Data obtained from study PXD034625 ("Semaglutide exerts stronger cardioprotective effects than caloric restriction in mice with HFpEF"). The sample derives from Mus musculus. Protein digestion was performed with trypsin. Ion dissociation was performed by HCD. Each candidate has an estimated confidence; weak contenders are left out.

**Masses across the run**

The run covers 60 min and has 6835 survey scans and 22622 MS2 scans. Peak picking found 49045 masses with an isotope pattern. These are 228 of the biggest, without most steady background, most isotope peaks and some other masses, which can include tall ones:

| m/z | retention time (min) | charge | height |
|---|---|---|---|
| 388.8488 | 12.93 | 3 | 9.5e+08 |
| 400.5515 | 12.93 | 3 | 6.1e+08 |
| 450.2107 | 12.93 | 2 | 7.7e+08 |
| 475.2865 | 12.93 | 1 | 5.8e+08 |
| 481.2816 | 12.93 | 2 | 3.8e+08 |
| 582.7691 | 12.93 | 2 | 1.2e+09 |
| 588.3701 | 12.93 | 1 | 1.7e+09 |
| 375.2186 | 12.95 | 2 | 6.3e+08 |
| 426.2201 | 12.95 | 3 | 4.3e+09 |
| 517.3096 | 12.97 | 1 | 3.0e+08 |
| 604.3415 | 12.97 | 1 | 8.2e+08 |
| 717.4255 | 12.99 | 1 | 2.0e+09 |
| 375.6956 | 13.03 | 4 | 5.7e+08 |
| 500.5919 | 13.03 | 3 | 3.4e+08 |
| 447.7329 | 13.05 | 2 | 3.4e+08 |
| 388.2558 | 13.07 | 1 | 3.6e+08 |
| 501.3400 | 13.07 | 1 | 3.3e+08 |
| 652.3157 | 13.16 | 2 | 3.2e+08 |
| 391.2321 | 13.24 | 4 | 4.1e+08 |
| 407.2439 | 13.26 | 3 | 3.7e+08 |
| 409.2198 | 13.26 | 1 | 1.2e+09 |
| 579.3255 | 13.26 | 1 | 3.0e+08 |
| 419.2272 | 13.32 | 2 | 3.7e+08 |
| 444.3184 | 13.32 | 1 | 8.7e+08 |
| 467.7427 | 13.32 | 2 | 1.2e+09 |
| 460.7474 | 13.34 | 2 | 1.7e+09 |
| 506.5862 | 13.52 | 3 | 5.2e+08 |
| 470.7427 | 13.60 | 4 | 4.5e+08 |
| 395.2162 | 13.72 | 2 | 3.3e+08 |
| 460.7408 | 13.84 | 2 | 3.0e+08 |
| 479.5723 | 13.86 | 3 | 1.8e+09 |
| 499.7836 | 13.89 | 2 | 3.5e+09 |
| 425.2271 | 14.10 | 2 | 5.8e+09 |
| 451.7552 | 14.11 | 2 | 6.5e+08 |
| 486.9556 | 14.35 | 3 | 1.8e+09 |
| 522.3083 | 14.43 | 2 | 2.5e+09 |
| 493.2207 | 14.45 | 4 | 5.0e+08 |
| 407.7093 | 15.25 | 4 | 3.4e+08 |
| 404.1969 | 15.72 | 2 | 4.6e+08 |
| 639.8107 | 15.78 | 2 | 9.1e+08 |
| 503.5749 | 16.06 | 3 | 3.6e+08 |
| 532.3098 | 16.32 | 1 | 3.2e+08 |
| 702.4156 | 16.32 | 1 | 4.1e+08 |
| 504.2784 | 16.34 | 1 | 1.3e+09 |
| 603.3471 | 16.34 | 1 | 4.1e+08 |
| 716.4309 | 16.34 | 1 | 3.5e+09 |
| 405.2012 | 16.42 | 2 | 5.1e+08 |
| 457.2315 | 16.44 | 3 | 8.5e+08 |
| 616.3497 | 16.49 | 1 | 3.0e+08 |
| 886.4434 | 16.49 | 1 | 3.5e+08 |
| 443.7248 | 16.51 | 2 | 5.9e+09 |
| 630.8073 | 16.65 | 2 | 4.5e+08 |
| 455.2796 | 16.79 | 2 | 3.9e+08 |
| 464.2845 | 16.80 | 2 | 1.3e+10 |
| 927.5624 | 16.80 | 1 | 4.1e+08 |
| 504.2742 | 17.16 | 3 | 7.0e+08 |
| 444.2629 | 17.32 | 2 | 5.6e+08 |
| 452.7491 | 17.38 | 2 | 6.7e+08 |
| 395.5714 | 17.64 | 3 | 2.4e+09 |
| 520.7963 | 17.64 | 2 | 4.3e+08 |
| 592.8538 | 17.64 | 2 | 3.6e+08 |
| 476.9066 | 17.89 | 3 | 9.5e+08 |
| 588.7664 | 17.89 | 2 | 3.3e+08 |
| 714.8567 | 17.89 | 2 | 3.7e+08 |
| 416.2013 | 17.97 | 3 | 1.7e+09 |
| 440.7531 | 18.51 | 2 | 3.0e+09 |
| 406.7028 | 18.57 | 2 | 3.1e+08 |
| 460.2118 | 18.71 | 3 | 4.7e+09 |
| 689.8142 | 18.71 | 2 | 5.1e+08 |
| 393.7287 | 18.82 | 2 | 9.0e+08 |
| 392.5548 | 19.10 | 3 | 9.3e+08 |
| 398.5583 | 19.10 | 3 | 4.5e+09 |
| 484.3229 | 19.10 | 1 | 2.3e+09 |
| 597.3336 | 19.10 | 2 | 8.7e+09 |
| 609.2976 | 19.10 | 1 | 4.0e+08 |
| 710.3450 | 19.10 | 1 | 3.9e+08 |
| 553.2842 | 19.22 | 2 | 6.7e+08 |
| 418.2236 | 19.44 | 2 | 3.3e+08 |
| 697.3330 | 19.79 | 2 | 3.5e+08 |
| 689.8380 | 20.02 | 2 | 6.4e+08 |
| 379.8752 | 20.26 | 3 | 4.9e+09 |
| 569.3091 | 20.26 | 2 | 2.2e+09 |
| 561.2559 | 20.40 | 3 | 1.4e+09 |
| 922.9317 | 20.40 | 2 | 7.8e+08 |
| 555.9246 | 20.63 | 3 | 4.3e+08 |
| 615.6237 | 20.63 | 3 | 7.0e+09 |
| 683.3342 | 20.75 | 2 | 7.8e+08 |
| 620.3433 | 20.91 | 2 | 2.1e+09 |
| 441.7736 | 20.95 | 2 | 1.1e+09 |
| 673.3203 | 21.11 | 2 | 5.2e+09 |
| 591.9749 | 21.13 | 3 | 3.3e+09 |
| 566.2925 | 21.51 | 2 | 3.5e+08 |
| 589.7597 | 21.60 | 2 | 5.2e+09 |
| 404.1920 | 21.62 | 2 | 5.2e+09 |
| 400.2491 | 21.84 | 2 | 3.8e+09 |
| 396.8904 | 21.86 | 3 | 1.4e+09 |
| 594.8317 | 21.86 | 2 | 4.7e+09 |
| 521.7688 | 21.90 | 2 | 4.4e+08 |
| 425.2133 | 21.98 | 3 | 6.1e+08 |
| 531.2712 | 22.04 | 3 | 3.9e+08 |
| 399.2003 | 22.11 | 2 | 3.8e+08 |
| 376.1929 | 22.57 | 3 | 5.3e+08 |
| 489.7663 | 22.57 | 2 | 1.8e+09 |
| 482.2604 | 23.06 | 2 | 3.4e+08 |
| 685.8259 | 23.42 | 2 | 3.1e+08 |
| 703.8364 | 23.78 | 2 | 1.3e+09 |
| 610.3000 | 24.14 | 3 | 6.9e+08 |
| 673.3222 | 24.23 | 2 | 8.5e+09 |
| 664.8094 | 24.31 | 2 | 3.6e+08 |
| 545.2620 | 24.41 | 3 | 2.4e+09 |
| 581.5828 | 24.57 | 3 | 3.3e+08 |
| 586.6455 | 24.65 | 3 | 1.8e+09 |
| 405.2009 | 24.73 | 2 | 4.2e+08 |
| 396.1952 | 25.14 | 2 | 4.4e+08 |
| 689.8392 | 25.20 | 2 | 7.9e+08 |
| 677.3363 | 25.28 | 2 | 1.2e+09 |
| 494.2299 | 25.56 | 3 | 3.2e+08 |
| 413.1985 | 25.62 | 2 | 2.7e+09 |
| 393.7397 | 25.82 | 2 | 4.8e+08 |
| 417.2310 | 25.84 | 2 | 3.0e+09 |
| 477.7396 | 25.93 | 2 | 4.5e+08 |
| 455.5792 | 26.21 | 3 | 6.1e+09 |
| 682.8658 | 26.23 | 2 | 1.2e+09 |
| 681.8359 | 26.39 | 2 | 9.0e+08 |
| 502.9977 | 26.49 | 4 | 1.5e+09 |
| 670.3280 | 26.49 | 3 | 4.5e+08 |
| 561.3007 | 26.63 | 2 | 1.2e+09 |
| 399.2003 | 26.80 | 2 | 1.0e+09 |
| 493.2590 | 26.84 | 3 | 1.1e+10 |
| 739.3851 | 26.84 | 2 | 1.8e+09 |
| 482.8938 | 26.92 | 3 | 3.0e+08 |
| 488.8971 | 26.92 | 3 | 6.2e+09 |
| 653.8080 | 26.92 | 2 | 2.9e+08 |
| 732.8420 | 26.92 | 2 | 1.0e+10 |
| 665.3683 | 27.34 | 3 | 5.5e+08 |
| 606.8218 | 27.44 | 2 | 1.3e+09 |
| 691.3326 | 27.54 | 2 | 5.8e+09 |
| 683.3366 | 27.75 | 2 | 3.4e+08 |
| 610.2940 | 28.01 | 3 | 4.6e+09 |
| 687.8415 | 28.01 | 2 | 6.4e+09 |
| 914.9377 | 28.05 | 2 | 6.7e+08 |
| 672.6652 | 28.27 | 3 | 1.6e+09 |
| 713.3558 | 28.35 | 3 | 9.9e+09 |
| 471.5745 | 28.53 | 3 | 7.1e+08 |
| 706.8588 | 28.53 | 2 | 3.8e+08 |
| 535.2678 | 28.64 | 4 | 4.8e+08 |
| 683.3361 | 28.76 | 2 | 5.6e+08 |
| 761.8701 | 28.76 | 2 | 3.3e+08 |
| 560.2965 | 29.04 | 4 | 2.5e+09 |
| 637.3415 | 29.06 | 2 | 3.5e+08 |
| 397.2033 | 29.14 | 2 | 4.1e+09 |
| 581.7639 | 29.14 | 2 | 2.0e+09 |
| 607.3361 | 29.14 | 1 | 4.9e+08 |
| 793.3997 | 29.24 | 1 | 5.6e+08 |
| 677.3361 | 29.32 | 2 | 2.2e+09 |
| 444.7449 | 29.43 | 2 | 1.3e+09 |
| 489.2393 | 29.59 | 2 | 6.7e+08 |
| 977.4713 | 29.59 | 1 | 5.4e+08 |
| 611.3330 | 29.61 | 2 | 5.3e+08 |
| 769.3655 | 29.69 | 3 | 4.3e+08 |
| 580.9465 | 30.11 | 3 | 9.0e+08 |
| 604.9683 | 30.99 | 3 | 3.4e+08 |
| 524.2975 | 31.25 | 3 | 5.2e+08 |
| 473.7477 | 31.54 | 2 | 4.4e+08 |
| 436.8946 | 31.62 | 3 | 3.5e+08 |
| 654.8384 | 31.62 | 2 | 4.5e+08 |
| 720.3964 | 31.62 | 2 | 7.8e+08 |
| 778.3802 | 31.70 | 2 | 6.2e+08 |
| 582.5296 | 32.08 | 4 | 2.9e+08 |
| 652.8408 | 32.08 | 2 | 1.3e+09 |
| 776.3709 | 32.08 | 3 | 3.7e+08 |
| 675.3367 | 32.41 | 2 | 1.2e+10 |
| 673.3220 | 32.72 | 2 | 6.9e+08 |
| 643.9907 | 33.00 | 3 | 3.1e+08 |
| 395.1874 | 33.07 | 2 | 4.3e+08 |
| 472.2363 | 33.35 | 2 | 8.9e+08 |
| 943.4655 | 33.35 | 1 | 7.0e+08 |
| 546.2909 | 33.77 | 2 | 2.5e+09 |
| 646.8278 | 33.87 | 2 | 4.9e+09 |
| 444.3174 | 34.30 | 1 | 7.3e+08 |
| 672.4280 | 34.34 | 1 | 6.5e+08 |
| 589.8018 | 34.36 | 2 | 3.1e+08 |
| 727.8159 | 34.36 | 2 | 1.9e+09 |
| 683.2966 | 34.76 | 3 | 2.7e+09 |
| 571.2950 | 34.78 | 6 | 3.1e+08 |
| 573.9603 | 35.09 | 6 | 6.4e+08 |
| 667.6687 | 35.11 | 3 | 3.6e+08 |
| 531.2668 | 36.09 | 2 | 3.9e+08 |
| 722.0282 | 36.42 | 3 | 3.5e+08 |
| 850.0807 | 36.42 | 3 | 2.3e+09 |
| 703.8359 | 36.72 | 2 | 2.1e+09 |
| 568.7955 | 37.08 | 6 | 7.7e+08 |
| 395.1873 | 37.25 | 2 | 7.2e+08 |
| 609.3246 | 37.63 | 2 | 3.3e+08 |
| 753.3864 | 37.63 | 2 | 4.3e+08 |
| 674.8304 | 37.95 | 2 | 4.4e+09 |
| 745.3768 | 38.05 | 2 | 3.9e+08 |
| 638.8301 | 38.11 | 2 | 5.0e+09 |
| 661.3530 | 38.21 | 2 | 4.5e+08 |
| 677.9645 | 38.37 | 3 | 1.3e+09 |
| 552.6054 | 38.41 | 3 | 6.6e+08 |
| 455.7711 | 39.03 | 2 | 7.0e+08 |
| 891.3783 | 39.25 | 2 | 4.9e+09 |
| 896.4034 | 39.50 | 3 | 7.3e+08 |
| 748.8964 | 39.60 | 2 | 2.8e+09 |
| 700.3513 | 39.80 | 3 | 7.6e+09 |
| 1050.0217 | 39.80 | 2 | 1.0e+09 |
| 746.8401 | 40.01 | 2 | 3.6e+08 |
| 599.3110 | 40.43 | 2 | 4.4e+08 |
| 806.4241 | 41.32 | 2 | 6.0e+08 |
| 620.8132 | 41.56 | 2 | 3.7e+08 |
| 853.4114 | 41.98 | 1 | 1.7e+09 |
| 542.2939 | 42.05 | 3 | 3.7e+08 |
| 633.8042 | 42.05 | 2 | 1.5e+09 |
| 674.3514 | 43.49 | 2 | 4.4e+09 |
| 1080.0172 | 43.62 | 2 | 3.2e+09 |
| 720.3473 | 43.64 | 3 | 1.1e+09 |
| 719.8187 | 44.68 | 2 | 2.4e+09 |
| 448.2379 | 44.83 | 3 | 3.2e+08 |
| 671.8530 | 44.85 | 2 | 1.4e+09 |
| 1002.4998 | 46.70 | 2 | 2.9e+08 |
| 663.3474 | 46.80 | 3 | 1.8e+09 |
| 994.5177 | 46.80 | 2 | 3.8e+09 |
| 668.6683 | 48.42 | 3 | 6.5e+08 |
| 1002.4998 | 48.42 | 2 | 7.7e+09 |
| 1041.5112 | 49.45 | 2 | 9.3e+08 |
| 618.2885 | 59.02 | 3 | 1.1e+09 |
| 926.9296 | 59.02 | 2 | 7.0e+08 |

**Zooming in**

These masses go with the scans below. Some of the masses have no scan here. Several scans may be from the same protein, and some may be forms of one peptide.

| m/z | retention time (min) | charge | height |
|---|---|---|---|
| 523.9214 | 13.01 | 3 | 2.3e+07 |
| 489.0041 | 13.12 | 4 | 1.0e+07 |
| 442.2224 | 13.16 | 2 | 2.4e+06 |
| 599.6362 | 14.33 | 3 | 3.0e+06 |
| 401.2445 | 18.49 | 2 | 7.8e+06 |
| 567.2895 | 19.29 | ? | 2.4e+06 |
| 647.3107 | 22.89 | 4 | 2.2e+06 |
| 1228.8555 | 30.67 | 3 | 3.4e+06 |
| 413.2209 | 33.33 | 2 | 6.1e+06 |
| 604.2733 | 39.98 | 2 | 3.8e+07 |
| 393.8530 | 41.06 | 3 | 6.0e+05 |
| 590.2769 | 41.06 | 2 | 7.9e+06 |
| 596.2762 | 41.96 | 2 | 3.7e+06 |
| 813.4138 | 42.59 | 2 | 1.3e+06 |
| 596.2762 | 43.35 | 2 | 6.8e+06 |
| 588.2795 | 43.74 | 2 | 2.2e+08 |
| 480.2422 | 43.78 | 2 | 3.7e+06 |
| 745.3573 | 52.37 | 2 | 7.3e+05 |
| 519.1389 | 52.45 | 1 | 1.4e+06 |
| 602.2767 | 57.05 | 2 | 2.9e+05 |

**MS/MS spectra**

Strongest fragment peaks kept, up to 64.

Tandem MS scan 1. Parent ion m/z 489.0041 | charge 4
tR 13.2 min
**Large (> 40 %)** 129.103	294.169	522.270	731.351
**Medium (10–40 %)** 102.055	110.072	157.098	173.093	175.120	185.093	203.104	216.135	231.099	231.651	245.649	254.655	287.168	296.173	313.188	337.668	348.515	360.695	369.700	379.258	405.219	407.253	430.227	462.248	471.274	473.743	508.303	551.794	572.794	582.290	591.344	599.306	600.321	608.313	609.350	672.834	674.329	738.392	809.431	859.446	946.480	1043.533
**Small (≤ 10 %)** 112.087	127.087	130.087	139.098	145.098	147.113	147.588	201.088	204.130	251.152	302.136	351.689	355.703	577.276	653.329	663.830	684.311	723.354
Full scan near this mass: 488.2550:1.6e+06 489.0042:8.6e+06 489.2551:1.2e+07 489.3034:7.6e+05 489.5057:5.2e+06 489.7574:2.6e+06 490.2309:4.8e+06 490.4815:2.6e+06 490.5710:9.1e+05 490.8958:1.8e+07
Leading candidate: RHLTTEATPSKGPDTWR (prob. 0.99)
Identified fragments: 175.120 [y(1)], 462.248 [y(3)], 577.276 [y(4)], 674.329 [y(5)], 337.668 [y(5)++], 731.351 [y(6)], 859.446 [y(7)], 430.227 [y(7)++], 946.480 [y(8)], 473.743 [y(8)++], 1043.533 [y(9)], 522.270 [y(9)++], 348.515 [y(9)+++], 572.794 [y(10)++], 608.313 [y(11)++], 672.834 [y(12)++], 723.354 [y(13)++], 294.169 [b(2)], 147.588 [b(2)++], 407.253 [b(3)], 204.130 [b(3)++], 508.303 [b(4)], 254.655 [b(4)++], 609.350 [b(5)], 738.392 [b(6)], 369.700 [b(6)++], 809.431 [b(7)], 405.219 [b(7)++], 599.306 [y(11)-H2O++], 663.830 [y(12)-H2O++], 245.649 [b(4)-H2O++], 591.344 [b(5)-H2O], 296.173 [b(5)-H2O++], 360.695 [b(6)-H2O++], 379.258 [a(3)], 145.098 [int. AT-CO], 157.098 [int. PS-CO], 173.093 [int. AT], 185.093 [int. PS], 201.088 [int. EA], 203.104 [int. TT], 216.135 [int. SK], 231.099 [int. TE], 251.152 [int. HL], 302.136 [int. TEA], 313.188 [int. PSK], 582.290 [int. PSKGPD], 102.055 [immonium E], 110.072 [immonium H], 112.087 [immonium R-NH3]

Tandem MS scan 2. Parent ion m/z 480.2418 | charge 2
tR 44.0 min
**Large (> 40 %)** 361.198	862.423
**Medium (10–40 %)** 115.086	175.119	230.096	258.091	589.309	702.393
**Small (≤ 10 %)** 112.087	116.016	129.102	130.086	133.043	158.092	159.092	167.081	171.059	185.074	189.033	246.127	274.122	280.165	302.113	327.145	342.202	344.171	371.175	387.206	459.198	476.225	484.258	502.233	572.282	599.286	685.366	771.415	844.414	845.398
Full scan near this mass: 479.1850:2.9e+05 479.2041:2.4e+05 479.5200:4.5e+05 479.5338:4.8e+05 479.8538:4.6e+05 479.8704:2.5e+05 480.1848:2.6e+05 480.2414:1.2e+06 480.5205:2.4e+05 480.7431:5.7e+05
Leading candidate: PC[Carbamidomethyl]LLDWR (prob. 0.99)
Identified fragments: 175.119 [y(1)], 361.198 [y(2)], 476.225 [y(3)], 589.309 [y(4)], 702.393 [y(5)], 862.423 [y(6)], 258.091 [b(2)], 371.175 [b(3)], 484.258 [b(4)], 599.286 [b(5)], 158.092 [y(1)-NH3], 344.171 [y(2)-NH3], 459.198 [y(3)-NH3], 572.282 [y(4)-NH3], 685.366 [y(5)-NH3], 844.414 [y(6)-H2O], 845.398 [y(6)-NH3], 230.096 [a(2)], 246.127 [int. C[Carbamidomethyl]L-CO], 274.122 [int. C[Carbamidomethyl]L], 302.113 [int. DW], 342.202 [int. LLD], 387.206 [int. C[Carbamidomethyl]LL], 502.233 [int. C[Carbamidomethyl]LLD], 112.087 [immonium R-NH3], 133.043 [immonium C(cam)], 159.092 [immonium W]

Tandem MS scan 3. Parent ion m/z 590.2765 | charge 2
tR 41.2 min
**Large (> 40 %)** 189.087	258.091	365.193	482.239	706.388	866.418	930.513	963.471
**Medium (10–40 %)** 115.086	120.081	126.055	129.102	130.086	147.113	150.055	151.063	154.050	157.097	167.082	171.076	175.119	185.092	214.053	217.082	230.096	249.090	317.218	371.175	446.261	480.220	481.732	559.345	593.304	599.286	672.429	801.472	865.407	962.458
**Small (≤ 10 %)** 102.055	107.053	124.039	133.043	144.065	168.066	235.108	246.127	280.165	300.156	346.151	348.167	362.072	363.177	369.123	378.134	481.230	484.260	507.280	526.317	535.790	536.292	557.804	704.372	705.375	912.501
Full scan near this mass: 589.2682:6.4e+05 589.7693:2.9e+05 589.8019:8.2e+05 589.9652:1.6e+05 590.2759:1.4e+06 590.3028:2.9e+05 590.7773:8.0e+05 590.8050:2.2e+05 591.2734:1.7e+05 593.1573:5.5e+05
Leading candidate: SEPC[Carbamidomethyl]LLDW[Trp->Kynurenin]R (prob. 0.90)
Identified fragments: 175.119 [y(1)], 365.193 [y(2)], 480.220 [y(3)], 593.304 [y(4)], 706.388 [y(5)], 866.418 [y(6)], 963.471 [y(7)], 482.239 [y(7)++], 217.082 [b(2)], 348.167 [y(2)-NH3], 189.087 [a(2)], 230.096 [int. PC[Carbamidomethyl]-CO], 258.091 [int. PC[Carbamidomethyl]], 371.175 [int. PC[Carbamidomethyl]L], 484.260 [int. PC[Carbamidomethyl]LL], 599.286 [int. PC[Carbamidomethyl]LLD], 102.055 [immonium E], 133.043 [immonium C(cam)]

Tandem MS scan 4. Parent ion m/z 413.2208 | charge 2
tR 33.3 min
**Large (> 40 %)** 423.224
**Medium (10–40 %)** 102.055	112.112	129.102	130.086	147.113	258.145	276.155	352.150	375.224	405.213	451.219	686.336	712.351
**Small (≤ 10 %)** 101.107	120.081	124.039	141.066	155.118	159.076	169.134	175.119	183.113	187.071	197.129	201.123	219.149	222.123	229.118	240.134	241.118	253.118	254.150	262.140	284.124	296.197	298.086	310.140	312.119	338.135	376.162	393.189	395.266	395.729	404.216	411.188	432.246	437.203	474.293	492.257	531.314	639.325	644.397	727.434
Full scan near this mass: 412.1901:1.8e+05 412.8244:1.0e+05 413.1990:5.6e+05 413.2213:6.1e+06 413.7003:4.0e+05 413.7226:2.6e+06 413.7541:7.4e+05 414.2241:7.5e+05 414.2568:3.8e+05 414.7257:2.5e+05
Leading candidate: TSYVVEK (prob. 0.90)
Identified fragments: 147.113 [y(1)], 276.155 [y(2)], 375.224 [y(3)], 474.293 [y(4)], 352.150 [b(3)], 451.219 [b(4)], 129.102 [y(1)-H2O], 130.086 [y(1)-NH3], 258.145 [y(2)-H2O], 423.224 [a(4)], 404.216 [precursor-H2O++], 101.107 [immonium K], 102.055 [immonium E]

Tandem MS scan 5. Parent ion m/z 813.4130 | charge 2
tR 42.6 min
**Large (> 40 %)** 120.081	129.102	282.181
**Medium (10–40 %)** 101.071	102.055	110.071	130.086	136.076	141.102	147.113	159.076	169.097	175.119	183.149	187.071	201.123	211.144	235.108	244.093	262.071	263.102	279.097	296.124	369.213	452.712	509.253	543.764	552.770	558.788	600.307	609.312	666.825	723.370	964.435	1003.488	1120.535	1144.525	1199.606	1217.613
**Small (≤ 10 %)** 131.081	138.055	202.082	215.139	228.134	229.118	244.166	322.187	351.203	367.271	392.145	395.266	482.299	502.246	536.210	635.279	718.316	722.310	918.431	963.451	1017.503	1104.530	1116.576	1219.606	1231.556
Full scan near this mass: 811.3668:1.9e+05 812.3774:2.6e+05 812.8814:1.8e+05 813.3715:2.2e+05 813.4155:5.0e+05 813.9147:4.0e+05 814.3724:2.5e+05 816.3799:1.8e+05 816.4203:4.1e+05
Leading candidate: IPALSPGDHEVTINY (prob. 0.99)
Identified fragments: 296.124 [y(2)], 1144.525 [y(10)], 1231.556 [y(11)], 211.144 [b(2)], 282.181 [b(3)], 395.266 [b(4)], 482.299 [b(5)], 1017.503 [b(10)], 509.253 [b(10)++], 1116.576 [b(11)], 558.788 [b(11)++], 1217.613 [b(12)], 609.312 [b(12)++], 279.097 [y(2)-NH3], 1199.606 [b(12)-H2O], 600.307 [b(12)-H2O++], 183.149 [a(2)], 367.271 [a(4)], 369.213 [int. PALS], 536.210 [int. PGDHE], 635.279 [int. PGDHEV], 102.055 [immonium E], 110.071 [immonium H], 136.076 [immonium Y]

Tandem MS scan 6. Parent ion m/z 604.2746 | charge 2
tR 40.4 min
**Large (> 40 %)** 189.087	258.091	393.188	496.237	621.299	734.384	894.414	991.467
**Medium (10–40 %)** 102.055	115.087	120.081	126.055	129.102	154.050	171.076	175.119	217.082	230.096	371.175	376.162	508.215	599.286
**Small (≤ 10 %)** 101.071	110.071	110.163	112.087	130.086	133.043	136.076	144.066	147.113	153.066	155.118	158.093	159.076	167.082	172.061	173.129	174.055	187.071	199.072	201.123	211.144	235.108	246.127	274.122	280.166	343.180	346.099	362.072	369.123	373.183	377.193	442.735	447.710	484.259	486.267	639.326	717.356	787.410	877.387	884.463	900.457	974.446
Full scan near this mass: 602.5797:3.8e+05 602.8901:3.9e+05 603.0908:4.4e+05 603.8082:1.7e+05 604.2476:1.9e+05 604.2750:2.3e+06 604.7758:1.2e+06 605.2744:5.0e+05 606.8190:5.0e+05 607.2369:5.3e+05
Compared with scan 3, the neutral mass is about 28.00 Da heavier. Recurring here: scan 3's b(2) and y(1). Shifted by that mass: scan 3's y(2) to 393.188, y(3) to 508.215, y(4) to 621.299, y(5) to 734.384, y(6) to 894.414.
Leading candidate: SEPC[Carbamidomethyl]LLDW[Dioxidation]R (prob. 0.90)
Identified fragments: 175.119 [y(1)], 393.188 [y(2)], 508.215 [y(3)], 621.299 [y(4)], 734.384 [y(5)], 894.414 [y(6)], 447.710 [y(6)++], 991.467 [y(7)], 496.237 [y(7)++], 217.082 [b(2)], 158.093 [y(1)-NH3], 376.162 [y(2)-NH3], 717.356 [y(5)-NH3], 877.387 [y(6)-NH3], 974.446 [y(7)-NH3], 199.072 [b(2)-H2O], 189.087 [a(2)], 230.096 [int. PC[Carbamidomethyl]-CO], 246.127 [int. C[Carbamidomethyl]L-CO], 258.091 [int. PC[Carbamidomethyl]], 274.122 [int. C[Carbamidomethyl]L], 371.175 [int. PC[Carbamidomethyl]L], 484.259 [int. PC[Carbamidomethyl]LL], 599.286 [int. PC[Carbamidomethyl]LLD], 102.055 [immonium E], 112.087 [immonium R-NH3], 133.043 [immonium C(cam)]

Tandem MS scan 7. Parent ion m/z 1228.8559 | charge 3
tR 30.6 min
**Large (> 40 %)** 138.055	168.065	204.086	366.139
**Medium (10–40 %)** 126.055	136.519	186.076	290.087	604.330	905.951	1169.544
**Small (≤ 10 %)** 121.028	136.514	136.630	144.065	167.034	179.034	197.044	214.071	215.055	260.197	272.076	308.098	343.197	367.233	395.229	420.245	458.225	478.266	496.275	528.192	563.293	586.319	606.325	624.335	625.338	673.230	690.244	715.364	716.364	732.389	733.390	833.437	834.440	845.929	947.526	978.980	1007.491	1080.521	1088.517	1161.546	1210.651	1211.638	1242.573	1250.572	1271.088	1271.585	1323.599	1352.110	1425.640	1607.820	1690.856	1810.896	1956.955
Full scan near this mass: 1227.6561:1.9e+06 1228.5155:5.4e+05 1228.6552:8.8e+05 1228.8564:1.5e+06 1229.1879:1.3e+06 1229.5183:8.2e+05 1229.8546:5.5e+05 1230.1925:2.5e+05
Leading candidate: GSALPHPSN[Glycan:HexNAc4Hex5Fuc1NeuGc1]ATWEIK isolated at M+1 (prob. 0.90)
Identified fragments: 260.197 [y(2)], 732.389 [y(13)++], 563.293 [b(6)], 458.225 [b(10)-NH3++], 138.055 [ox HexNAc fragment], 144.065 [ox HexNAc fragment], 168.065 [ox HexNAc-2H2O], 186.076 [ox HexNAc-H2O], 204.086 [ox HexNAc], 290.087 [ox NeuGc-H2O], 308.098 [ox NeuGc], 366.139 [ox HexHexNAc], 528.192 [ox Hex2HexNAc], 905.951 [Y1++], 978.980 [Y1+Fuc++], 1007.491 [Y2++], 1080.521 [Y2+Fuc++], 1088.517 [Y3++], 1169.544 [Y4++], 1250.572 [Y5++], 1607.820 [Y0], 1810.896 [Y1], 1956.955 [Y1+Fuc]

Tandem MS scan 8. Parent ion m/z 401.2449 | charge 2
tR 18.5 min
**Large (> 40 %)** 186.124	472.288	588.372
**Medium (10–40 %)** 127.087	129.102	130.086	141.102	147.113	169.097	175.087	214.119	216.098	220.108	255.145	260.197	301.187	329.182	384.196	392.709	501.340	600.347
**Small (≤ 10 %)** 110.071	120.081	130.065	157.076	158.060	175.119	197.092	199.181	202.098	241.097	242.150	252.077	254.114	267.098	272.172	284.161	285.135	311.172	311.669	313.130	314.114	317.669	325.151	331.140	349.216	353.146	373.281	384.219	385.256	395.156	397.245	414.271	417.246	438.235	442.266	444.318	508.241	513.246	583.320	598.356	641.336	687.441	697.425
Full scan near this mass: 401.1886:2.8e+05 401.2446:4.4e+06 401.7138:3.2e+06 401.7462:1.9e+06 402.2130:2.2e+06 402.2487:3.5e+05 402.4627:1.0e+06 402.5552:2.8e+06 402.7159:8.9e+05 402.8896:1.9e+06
Leading candidate: KGDQILK (prob. 0.95)
Identified fragments: 147.113 [y(1)], 260.197 [y(2)], 373.281 [y(3)], 501.340 [y(4)], 186.124 [b(2)], 129.102 [y(1)-H2O], 130.086 [y(1)-NH3], 598.356 [y(5)-H2O], 169.097 [b(2)-NH3]

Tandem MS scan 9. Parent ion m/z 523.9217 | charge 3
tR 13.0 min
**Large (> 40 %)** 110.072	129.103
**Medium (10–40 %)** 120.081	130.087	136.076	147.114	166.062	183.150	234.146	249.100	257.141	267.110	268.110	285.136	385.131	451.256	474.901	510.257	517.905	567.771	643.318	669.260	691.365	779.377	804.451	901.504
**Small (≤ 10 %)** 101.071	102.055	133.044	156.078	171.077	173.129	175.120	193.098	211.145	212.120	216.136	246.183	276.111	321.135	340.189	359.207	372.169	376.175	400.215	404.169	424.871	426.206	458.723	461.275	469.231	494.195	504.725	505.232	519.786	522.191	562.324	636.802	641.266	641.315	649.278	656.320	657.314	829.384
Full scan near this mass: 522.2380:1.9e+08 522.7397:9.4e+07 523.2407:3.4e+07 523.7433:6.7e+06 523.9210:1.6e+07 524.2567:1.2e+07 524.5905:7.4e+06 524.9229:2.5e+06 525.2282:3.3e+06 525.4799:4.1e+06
Leading candidate: FHSC[Carbamidomethyl]HPLETTNVK (prob. 0.99)
Identified fragments: 147.114 [y(1)], 246.183 [y(2)], 461.275 [y(4)], 562.324 [y(5)], 691.365 [y(6)], 804.451 [y(7)], 901.504 [y(8)], 451.256 [y(8)++], 519.786 [y(9)++], 643.318 [y(11)++], 474.901 [y(12)+++], 285.136 [b(2)], 372.169 [b(3)], 669.260 [b(5)], 504.725 [b(8)++], 129.103 [y(1)-H2O], 130.087 [y(1)-NH3], 257.141 [a(2)], 641.266 [a(5)], 183.150 [int. PL-CO], 211.145 [int. PL], 340.189 [int. PLE], 385.131 [int. HSC[Carbamidomethyl]], 522.191 [int. HSC[Carbamidomethyl]H], 102.055 [immonium E], 110.072 [immonium H], 120.081 [immonium F], 133.044 [immonium C(cam)], 505.232 [b(8)++ M+1]

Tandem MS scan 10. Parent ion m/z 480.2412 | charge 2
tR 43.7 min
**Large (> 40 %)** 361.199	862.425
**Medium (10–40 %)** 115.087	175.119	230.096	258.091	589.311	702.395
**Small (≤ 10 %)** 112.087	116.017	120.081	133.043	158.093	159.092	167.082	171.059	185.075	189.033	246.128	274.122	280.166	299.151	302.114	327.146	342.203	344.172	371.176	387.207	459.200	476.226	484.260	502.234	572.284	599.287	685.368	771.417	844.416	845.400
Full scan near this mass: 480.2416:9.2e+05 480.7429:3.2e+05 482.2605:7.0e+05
The same precursor as scan 2 and at about the same time. Shared peaks include scan 2's b(4), b(5), y(1), y(2), y(3), y(4), y(5) and y(6).
Leading candidate: PC[Carbamidomethyl]LLDWR (prob. 0.99)
Identified fragments: 175.119 [y(1)], 361.199 [y(2)], 476.226 [y(3)], 589.311 [y(4)], 702.395 [y(5)], 862.425 [y(6)], 258.091 [b(2)], 371.176 [b(3)], 484.260 [b(4)], 599.287 [b(5)], 158.093 [y(1)-NH3], 344.172 [y(2)-NH3], 459.200 [y(3)-NH3], 572.284 [y(4)-NH3], 685.368 [y(5)-NH3], 844.416 [y(6)-H2O], 845.400 [y(6)-NH3], 230.096 [a(2)], 246.128 [int. C[Carbamidomethyl]L-CO], 274.122 [int. C[Carbamidomethyl]L], 302.114 [int. DW], 342.203 [int. LLD], 387.207 [int. C[Carbamidomethyl]LL], 502.234 [int. C[Carbamidomethyl]LLD], 112.087 [immonium R-NH3], 133.043 [immonium C(cam)], 159.092 [immonium W]

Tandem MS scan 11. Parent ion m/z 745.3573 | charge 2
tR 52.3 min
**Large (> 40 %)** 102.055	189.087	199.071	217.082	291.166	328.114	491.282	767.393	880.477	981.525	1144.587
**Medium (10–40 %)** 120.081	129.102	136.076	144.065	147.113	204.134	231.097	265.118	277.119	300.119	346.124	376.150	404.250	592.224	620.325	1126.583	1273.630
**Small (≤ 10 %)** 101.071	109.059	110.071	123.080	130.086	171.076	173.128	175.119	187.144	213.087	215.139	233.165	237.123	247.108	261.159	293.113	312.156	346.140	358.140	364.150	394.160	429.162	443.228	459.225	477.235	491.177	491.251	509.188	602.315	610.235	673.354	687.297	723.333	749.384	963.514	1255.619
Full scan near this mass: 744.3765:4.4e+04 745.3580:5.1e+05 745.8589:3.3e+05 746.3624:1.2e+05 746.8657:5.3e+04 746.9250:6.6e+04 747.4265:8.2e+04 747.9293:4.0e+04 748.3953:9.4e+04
Leading candidate: N[Deamidated]TEYTLFESISGK (prob. 0.98)
Identified fragments: 147.113 [y(1)], 204.134 [y(2)], 291.166 [y(3)], 404.250 [y(4)], 491.282 [y(5)], 620.325 [y(6)], 767.393 [y(7)], 880.477 [y(8)], 981.525 [y(9)], 1144.587 [y(10)], 1273.630 [y(11)], 217.082 [b(2)], 346.124 [b(3)], 509.188 [b(4)], 610.235 [b(5)], 129.102 [y(1)-H2O], 130.086 [y(1)-NH3], 602.315 [y(6)-H2O], 749.384 [y(7)-H2O], 963.514 [y(9)-H2O], 1126.583 [y(10)-H2O], 1255.619 [y(11)-H2O], 199.071 [b(2)-H2O], 328.114 [b(3)-H2O], 491.177 [b(4)-H2O], 592.224 [b(5)-H2O], 189.087 [a(2)], 187.144 [int. TL-CO], 213.087 [int. TE-H2O], 215.139 [int. TL], 231.097 [int. TE], 233.165 [int. LF-CO], 237.123 [int. YT-CO], 247.108 [int. YT-H2O], 261.159 [int. LF], 265.118 [int. YT], 277.119 [int. FE], 293.113 [int. EY], 346.140 [int. FES-H2O], 364.150 [int. FES], 376.150 [int. TEY-H2O], 394.160 [int. TEY], 477.235 [int. LFES], 491.251 [int. TLFE], 102.055 [immonium E], 120.081 [immonium F], 136.076 [immonium Y]

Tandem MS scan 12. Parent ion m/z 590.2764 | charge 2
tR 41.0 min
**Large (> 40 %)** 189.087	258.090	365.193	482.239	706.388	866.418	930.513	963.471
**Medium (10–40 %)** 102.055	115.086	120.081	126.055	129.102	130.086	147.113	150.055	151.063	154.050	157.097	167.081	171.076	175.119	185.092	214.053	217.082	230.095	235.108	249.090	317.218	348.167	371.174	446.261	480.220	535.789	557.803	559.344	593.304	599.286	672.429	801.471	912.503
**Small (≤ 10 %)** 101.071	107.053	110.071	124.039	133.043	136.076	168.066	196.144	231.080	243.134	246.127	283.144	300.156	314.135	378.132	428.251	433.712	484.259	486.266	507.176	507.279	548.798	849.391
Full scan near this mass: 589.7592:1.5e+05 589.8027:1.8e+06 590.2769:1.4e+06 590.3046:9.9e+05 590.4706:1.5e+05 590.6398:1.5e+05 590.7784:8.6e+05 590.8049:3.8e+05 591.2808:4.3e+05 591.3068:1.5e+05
The same precursor as scan 3 and at about the same time. Shared peaks include that scan's y(1), y(2), y(3), y(4), y(5), y(6), y(7) and y(7)++.
Leading candidate: SEPC[Carbamidomethyl]LLDW[Trp->Kynurenin]R (prob. 0.90)
Identified fragments: 175.119 [y(1)], 365.193 [y(2)], 480.220 [y(3)], 593.304 [y(4)], 706.388 [y(5)], 866.418 [y(6)], 433.712 [y(6)++], 963.471 [y(7)], 482.239 [y(7)++], 217.082 [b(2)], 314.135 [b(3)], 348.167 [y(2)-NH3], 849.391 [y(6)-NH3], 189.087 [a(2)], 230.095 [int. PC[Carbamidomethyl]-CO], 258.090 [int. PC[Carbamidomethyl]], 371.174 [int. PC[Carbamidomethyl]L], 484.259 [int. PC[Carbamidomethyl]LL], 599.286 [int. PC[Carbamidomethyl]LLD], 102.055 [immonium E], 133.043 [immonium C(cam)]

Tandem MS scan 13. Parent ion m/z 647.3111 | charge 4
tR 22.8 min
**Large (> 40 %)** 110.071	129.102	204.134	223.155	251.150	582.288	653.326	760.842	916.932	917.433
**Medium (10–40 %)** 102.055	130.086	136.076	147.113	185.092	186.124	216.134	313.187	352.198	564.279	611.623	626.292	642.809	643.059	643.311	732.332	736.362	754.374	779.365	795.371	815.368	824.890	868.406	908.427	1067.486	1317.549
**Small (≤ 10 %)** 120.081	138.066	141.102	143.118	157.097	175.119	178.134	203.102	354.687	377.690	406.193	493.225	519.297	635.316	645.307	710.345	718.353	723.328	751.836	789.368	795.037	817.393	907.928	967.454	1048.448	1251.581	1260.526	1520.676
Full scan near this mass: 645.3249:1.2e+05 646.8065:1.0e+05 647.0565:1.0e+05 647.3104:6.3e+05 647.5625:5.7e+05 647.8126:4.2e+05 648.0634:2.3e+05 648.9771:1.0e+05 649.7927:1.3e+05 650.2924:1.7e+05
Leading candidate: HLTTEATPSKGPDTWREWSSDGK (prob. 0.99)
Identified fragments: 147.113 [y(1)], 204.134 [y(2)], 406.193 [y(4)], 493.225 [y(5)], 1251.581 [y(10)], 626.292 [y(10)++], 732.332 [y(12)++], 1520.676 [y(13)], 760.842 [y(13)++], 824.890 [y(14)++], 868.406 [y(15)++], 916.932 [y(16)++], 611.623 [y(16)+++], 967.454 [y(17)++], 645.307 [y(17)+++], 779.365 [y(21)+++], 251.150 [b(2)], 352.198 [b(3)], 582.288 [b(5)], 653.326 [b(6)], 754.374 [b(7)], 377.690 [b(7)++], 795.037 [b(21)+++], 129.102 [y(1)-H2O], 130.086 [y(1)-NH3], 186.124 [y(2)-H2O], 723.328 [y(12)-H2O++], 751.836 [y(13)-H2O++], 907.928 [y(16)-H2O++], 908.427 [y(16)-NH3++], 564.279 [b(5)-H2O], 635.316 [b(6)-H2O], 736.362 [b(7)-H2O], 710.345 [b(14)-NH3++], 223.155 [a(2)], 642.809 [precursor-H2O++++], 643.059 [precursor-NH3++++], 157.097 [int. PS-CO], 185.092 [int. PS], 203.102 [int. TT], 216.134 [int. SK], 313.187 [int. PSK], 102.055 [immonium E], 110.071 [immonium H], 643.311 [precursor-NH3++++ M+1], 795.371 [b(21)+++ M+1], 917.433 [y(16)++ M+1]

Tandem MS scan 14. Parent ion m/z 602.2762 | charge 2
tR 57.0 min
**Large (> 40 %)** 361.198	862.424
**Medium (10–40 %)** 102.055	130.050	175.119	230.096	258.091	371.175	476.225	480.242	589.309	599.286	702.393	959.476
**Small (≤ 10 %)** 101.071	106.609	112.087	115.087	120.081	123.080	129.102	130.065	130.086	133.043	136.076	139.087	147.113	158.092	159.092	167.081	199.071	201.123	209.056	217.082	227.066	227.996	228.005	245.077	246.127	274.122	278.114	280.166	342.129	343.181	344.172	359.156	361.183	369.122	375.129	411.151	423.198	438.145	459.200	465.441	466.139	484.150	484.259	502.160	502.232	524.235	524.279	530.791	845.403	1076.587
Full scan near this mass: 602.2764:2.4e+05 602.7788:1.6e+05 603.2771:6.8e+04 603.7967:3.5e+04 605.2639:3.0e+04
Against scan 2, this peptide measures about 244.07 Da heavier. The peaks in common include scan 2's y(1), y(2), y(3), y(4), y(5) and y(6). Moved by the same mass: scan 2's b(2) to 502.160 (b(4) here).
Leading candidate: [Formyl]-SEPC[Carbamidomethyl]LLDWR (prob. 0.85)
Identified fragments: 175.119 [y(1)], 361.198 [y(2)], 476.225 [y(3)], 589.309 [y(4)], 702.393 [y(5)], 862.424 [y(6)], 959.476 [y(7)], 480.242 [y(7)++], 245.077 [b(2)], 342.129 [b(3)], 502.160 [b(4)], 158.092 [y(1)-NH3], 344.172 [y(2)-NH3], 459.200 [y(3)-NH3], 845.403 [y(6)-NH3], 423.198 [y(6)-NH3++], 227.066 [b(2)-H2O], 484.150 [b(4)-H2O], 217.082 [a(2)], 230.096 [int. PC[Carbamidomethyl]-CO], 246.127 [int. C[Carbamidomethyl]L-CO], 258.091 [int. PC[Carbamidomethyl]], 274.122 [int. C[Carbamidomethyl]L], 371.175 [int. PC[Carbamidomethyl]L], 484.259 [int. PC[Carbamidomethyl]LL], 502.232 [int. C[Carbamidomethyl]LLD], 599.286 [int. PC[Carbamidomethyl]LLD], 102.055 [immonium E], 112.087 [immonium R-NH3], 133.043 [immonium C(cam)], 159.092 [immonium W]

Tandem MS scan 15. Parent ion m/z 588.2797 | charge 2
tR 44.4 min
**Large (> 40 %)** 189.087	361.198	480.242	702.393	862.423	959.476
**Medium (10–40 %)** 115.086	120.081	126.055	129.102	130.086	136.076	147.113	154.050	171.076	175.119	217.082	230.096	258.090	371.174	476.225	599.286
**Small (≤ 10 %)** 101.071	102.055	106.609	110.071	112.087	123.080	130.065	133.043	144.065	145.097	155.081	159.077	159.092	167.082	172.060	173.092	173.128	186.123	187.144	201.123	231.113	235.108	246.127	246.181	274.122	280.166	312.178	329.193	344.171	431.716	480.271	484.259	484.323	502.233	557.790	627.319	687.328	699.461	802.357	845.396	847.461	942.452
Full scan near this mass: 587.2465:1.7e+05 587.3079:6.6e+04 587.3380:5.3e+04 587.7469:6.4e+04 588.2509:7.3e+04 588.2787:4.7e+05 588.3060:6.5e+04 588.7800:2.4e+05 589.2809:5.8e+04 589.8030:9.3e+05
Compared with scan 12, the neutral mass is about 3.99 Da lighter. The peaks in common include scan 12's b(2) and y(1). Shifted by that mass, divided by the ion's charge: that scan's y(2) to 361.198, y(3) to 476.225, y(5) to 702.393, y(6) to 862.423, y(6)++ to 431.716.
Leading candidate: SEPC[Carbamidomethyl]LLDWR (prob. 0.98)
Identified fragments: 175.119 [y(1)], 361.198 [y(2)], 476.225 [y(3)], 702.393 [y(5)], 862.423 [y(6)], 431.716 [y(6)++], 959.476 [y(7)], 480.242 [y(7)++], 217.082 [b(2)], 344.171 [y(2)-NH3], 845.396 [y(6)-NH3], 942.452 [y(7)-NH3], 189.087 [a(2)], 230.096 [int. PC[Carbamidomethyl]-CO], 246.127 [int. C[Carbamidomethyl]L-CO], 258.090 [int. PC[Carbamidomethyl]], 274.122 [int. C[Carbamidomethyl]L], 371.174 [int. PC[Carbamidomethyl]L], 484.259 [int. PC[Carbamidomethyl]LL], 502.233 [int. C[Carbamidomethyl]LLD], 599.286 [int. PC[Carbamidomethyl]LLD], 102.055 [immonium E], 112.087 [immonium R-NH3], 133.043 [immonium C(cam)], 159.092 [immonium W]

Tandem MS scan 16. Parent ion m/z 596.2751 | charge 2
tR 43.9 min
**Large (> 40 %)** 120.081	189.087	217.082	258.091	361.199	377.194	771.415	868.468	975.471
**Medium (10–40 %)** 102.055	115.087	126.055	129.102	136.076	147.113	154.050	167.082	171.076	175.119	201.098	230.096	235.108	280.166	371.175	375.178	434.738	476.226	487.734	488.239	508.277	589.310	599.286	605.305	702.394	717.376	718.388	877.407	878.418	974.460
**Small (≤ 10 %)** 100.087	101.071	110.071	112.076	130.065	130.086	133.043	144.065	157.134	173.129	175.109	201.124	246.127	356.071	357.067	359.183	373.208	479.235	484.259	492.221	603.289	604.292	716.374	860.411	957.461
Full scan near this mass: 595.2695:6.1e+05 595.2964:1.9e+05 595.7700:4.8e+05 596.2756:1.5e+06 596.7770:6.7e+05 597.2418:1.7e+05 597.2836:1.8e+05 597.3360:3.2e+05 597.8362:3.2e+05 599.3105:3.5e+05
Relative to scan 15, the neutral mass is about 15.99 Da heavier. Recurring here: scan 15's b(2) and y(1). Moved by the same mass: scan 15's y(2) to 377.194, y(3) to 492.221, y(5) to 718.388, y(6) to 878.418, y(7) to 975.471.
Leading candidate: SEPC[Carbamidomethyl]LLDW[Oxidation]R (prob. 0.75)
Identified fragments: 175.119 [y(1)], 377.194 [y(2)], 492.221 [y(3)], 605.305 [y(4)], 718.388 [y(5)], 878.418 [y(6)], 975.471 [y(7)], 488.239 [y(7)++], 217.082 [b(2)], 359.183 [y(2)-H2O], 860.411 [y(6)-H2O], 957.461 [y(7)-H2O], 479.235 [y(7)-H2O++], 189.087 [a(2)], 371.175 [int. PC[Carbamidomethyl]L], 484.259 [int. PC[Carbamidomethyl]LL], 599.286 [int. PC[Carbamidomethyl]LLD], 102.055 [immonium E], 133.043 [immonium C(cam)]

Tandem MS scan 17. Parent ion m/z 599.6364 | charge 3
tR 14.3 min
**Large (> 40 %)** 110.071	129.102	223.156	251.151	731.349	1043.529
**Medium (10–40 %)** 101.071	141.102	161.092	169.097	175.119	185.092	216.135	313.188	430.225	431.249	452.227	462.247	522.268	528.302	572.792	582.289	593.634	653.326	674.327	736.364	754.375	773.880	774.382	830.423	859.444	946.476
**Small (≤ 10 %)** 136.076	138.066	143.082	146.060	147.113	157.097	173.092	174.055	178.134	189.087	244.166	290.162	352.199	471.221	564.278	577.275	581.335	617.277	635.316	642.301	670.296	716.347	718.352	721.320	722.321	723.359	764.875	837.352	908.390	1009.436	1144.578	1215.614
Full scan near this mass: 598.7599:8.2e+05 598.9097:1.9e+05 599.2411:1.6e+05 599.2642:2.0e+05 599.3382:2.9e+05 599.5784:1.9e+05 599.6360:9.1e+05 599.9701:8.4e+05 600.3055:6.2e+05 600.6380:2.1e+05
Compared with scan 1, the neutral mass is about 156.10 Da lighter. Recurring here: scan 1's y(6), y(7), y(7)++, y(8), y(9), y(9)++, y(10)++ and y(13)++. Moved by the same mass: scan 1's b(3) to 251.151 (b(2) here), b(4) to 352.199 (b(3) here), b(6) to 582.289 (b(5) here), b(7) to 653.326 (b(6) here).
Leading candidate: HLTTEATPSKGPDTWR (prob. 0.99)
Identified fragments: 175.119 [y(1)], 462.247 [y(3)], 577.275 [y(4)], 674.327 [y(5)], 731.349 [y(6)], 859.444 [y(7)], 430.225 [y(7)++], 946.476 [y(8)], 1043.529 [y(9)], 522.268 [y(9)++], 1144.578 [y(10)], 572.792 [y(10)++], 1215.614 [y(11)], 723.359 [y(13)++], 773.880 [y(14)++], 830.423 [y(15)++], 251.151 [b(2)], 352.199 [b(3)], 582.289 [b(5)], 653.326 [b(6)], 754.375 [b(7)], 764.875 [y(14)-H2O++], 564.278 [b(5)-H2O], 635.316 [b(6)-H2O], 736.364 [b(7)-H2O], 223.156 [a(2)], 593.634 [precursor-H2O+++], 157.097 [int. PS-CO], 173.092 [int. AT], 185.092 [int. PS], 216.135 [int. SK], 313.188 [int. PSK], 110.071 [immonium H], 774.382 [y(14)++ M+1]

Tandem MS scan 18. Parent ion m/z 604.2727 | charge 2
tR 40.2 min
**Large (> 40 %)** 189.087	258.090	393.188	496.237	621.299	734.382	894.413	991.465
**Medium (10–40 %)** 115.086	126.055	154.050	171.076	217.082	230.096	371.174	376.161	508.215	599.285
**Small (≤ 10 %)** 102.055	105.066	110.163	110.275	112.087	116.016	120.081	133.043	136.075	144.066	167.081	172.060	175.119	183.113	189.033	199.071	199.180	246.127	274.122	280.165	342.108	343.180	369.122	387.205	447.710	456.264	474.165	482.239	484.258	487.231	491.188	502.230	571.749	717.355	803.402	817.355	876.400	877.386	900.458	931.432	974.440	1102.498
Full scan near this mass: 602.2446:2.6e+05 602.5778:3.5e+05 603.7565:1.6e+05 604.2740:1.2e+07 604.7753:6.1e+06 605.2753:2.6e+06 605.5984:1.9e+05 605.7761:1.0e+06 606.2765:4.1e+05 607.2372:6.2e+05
The same precursor as scan 6 and at about the same time. Recurring here: scan 6's y(2), y(3), y(4), y(5), y(6), y(6)++, y(7) and y(7)++.
Leading candidate: SEPC[Carbamidomethyl]LLDW[Dioxidation]R (prob. 0.90)
Identified fragments: 175.119 [y(1)], 393.188 [y(2)], 508.215 [y(3)], 621.299 [y(4)], 734.382 [y(5)], 894.413 [y(6)], 447.710 [y(6)++], 991.465 [y(7)], 496.237 [y(7)++], 217.082 [b(2)], 474.165 [b(4)], 376.161 [y(2)-NH3], 491.188 [y(3)-NH3], 717.355 [y(5)-NH3], 876.400 [y(6)-H2O], 877.386 [y(6)-NH3], 974.440 [y(7)-NH3], 487.231 [y(7)-H2O++], 1102.498 [y(8)-H2O], 199.071 [b(2)-H2O], 189.087 [a(2)], 230.096 [int. PC[Carbamidomethyl]-CO], 246.127 [int. C[Carbamidomethyl]L-CO], 258.090 [int. PC[Carbamidomethyl]], 274.122 [int. C[Carbamidomethyl]L], 371.174 [int. PC[Carbamidomethyl]L], 387.205 [int. C[Carbamidomethyl]LL], 484.258 [int. PC[Carbamidomethyl]LL], 502.230 [int. C[Carbamidomethyl]LLD], 599.285 [int. PC[Carbamidomethyl]LLD], 817.355 [int. PC[Carbamidomethyl]LLDW[Dioxidation]], 102.055 [immonium E], 112.087 [immonium R-NH3], 133.043 [immonium C(cam)]

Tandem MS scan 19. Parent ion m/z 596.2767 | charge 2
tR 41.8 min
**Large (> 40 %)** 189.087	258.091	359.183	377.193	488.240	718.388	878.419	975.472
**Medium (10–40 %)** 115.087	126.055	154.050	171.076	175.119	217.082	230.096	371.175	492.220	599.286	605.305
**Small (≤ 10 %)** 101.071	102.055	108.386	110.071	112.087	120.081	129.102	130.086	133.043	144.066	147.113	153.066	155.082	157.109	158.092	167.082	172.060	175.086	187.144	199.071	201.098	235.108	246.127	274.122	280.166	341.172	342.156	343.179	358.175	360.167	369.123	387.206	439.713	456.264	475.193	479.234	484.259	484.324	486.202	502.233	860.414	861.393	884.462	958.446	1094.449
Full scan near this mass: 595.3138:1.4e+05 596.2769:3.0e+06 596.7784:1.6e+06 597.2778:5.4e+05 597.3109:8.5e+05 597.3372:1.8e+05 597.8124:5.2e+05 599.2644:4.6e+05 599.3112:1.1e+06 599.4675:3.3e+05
Compared with scan 15, this peptide measures about 15.99 Da heavier. Recurring here: scan 15's b(2) and y(1). Moved by the same mass, divided by the ion's charge: that scan's y(2) to 377.193, y(3) to 492.220, y(5) to 718.388, y(6) to 878.419, y(6)++ to 439.713.
Leading candidate: SEPC[Carbamidomethyl]LLDW[Oxidation]R (prob. 0.90)
Identified fragments: 175.119 [y(1)], 377.193 [y(2)], 492.220 [y(3)], 605.305 [y(4)], 718.388 [y(5)], 878.419 [y(6)], 439.713 [y(6)++], 975.472 [y(7)], 488.240 [y(7)++], 217.082 [b(2)], 157.109 [y(1)-H2O], 158.092 [y(1)-NH3], 359.183 [y(2)-H2O], 360.167 [y(2)-NH3], 475.193 [y(3)-NH3], 860.414 [y(6)-H2O], 861.393 [y(6)-NH3], 958.446 [y(7)-NH3], 479.234 [y(7)-H2O++], 199.071 [b(2)-H2O], 189.087 [a(2)], 230.096 [int. PC[Carbamidomethyl]-CO], 246.127 [int. C[Carbamidomethyl]L-CO], 258.091 [int. PC[Carbamidomethyl]], 274.122 [int. C[Carbamidomethyl]L], 371.175 [int. PC[Carbamidomethyl]L], 387.206 [int. C[Carbamidomethyl]LL], 484.259 [int. PC[Carbamidomethyl]LL], 502.233 [int. C[Carbamidomethyl]LLD], 599.286 [int. PC[Carbamidomethyl]LLD], 102.055 [immonium E], 112.087 [immonium R-NH3], 133.043 [immonium C(cam)]

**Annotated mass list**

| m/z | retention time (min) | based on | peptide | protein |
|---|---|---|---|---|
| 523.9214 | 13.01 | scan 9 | FHSC[Carbamidomethyl]HPLETTNVK | Lifr |
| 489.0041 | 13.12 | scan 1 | RHLTTEATPSKGPDTWR | Lifr |
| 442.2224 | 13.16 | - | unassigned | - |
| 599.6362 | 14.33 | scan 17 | HLTTEATPSKGPDTWR | Lifr |
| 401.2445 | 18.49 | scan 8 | KGDQILK | Ttn |
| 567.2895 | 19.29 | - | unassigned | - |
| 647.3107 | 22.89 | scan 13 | HLTTEATPSKGPDTWREWSSDGK | Lifr |
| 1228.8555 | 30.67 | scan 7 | GSALPHPSN[Glycan:HexNAc4Hex5Fuc1NeuGc1]ATWEIK isolated at M+1 | Lifr |
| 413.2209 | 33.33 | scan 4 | TSYVVEK | Ttn |
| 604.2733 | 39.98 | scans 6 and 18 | SEPC[Carbamidomethyl]LLDW[Dioxidation]R | Lifr |
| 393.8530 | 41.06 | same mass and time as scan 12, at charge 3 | SEPC[Carbamidomethyl]LLDW[Trp->Kynurenin]R | Lifr |
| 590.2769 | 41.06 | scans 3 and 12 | SEPC[Carbamidomethyl]LLDW[Trp->Kynurenin]R | Lifr |
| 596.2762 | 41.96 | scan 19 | SEPC[Carbamidomethyl]LLDW[Oxidation]R | Lifr |
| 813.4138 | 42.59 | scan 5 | IPALSPGDHEVTINY | Lifr |
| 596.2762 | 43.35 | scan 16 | SEPC[Carbamidomethyl]LLDW[Oxidation]R (uncertain) | Lifr, if the peptide is right |
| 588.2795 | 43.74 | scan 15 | SEPC[Carbamidomethyl]LLDWR | Lifr |
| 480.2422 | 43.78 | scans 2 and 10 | PC[Carbamidomethyl]LLDWR | Lifr |
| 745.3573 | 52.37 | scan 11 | N[Deamidated]TEYTLFESISGK | Lifr |
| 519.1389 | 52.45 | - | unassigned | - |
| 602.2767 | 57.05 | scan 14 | [Formyl]-SEPC[Carbamidomethyl]LLDWR | Lifr |

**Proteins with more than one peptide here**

- Scans 1, 2, 3, 5, 6, 7, 9, 10, 11, 12, 13, 14, 15, 17, 18 and 19: 9 peptides of Leukemia inhibitory factor receptor (Lifr, P42703). These scans cover residues 85-112, 156-170, 361-373, 522-545 and 662-670 of its 1092 residues. Scan 16 may belong here too.
- Scans 4 and 8: 2 peptides of Titin (Ttn, A2ASS6). These scans cover residues 22890-22896 and 23178-23184 of its 35213 residues.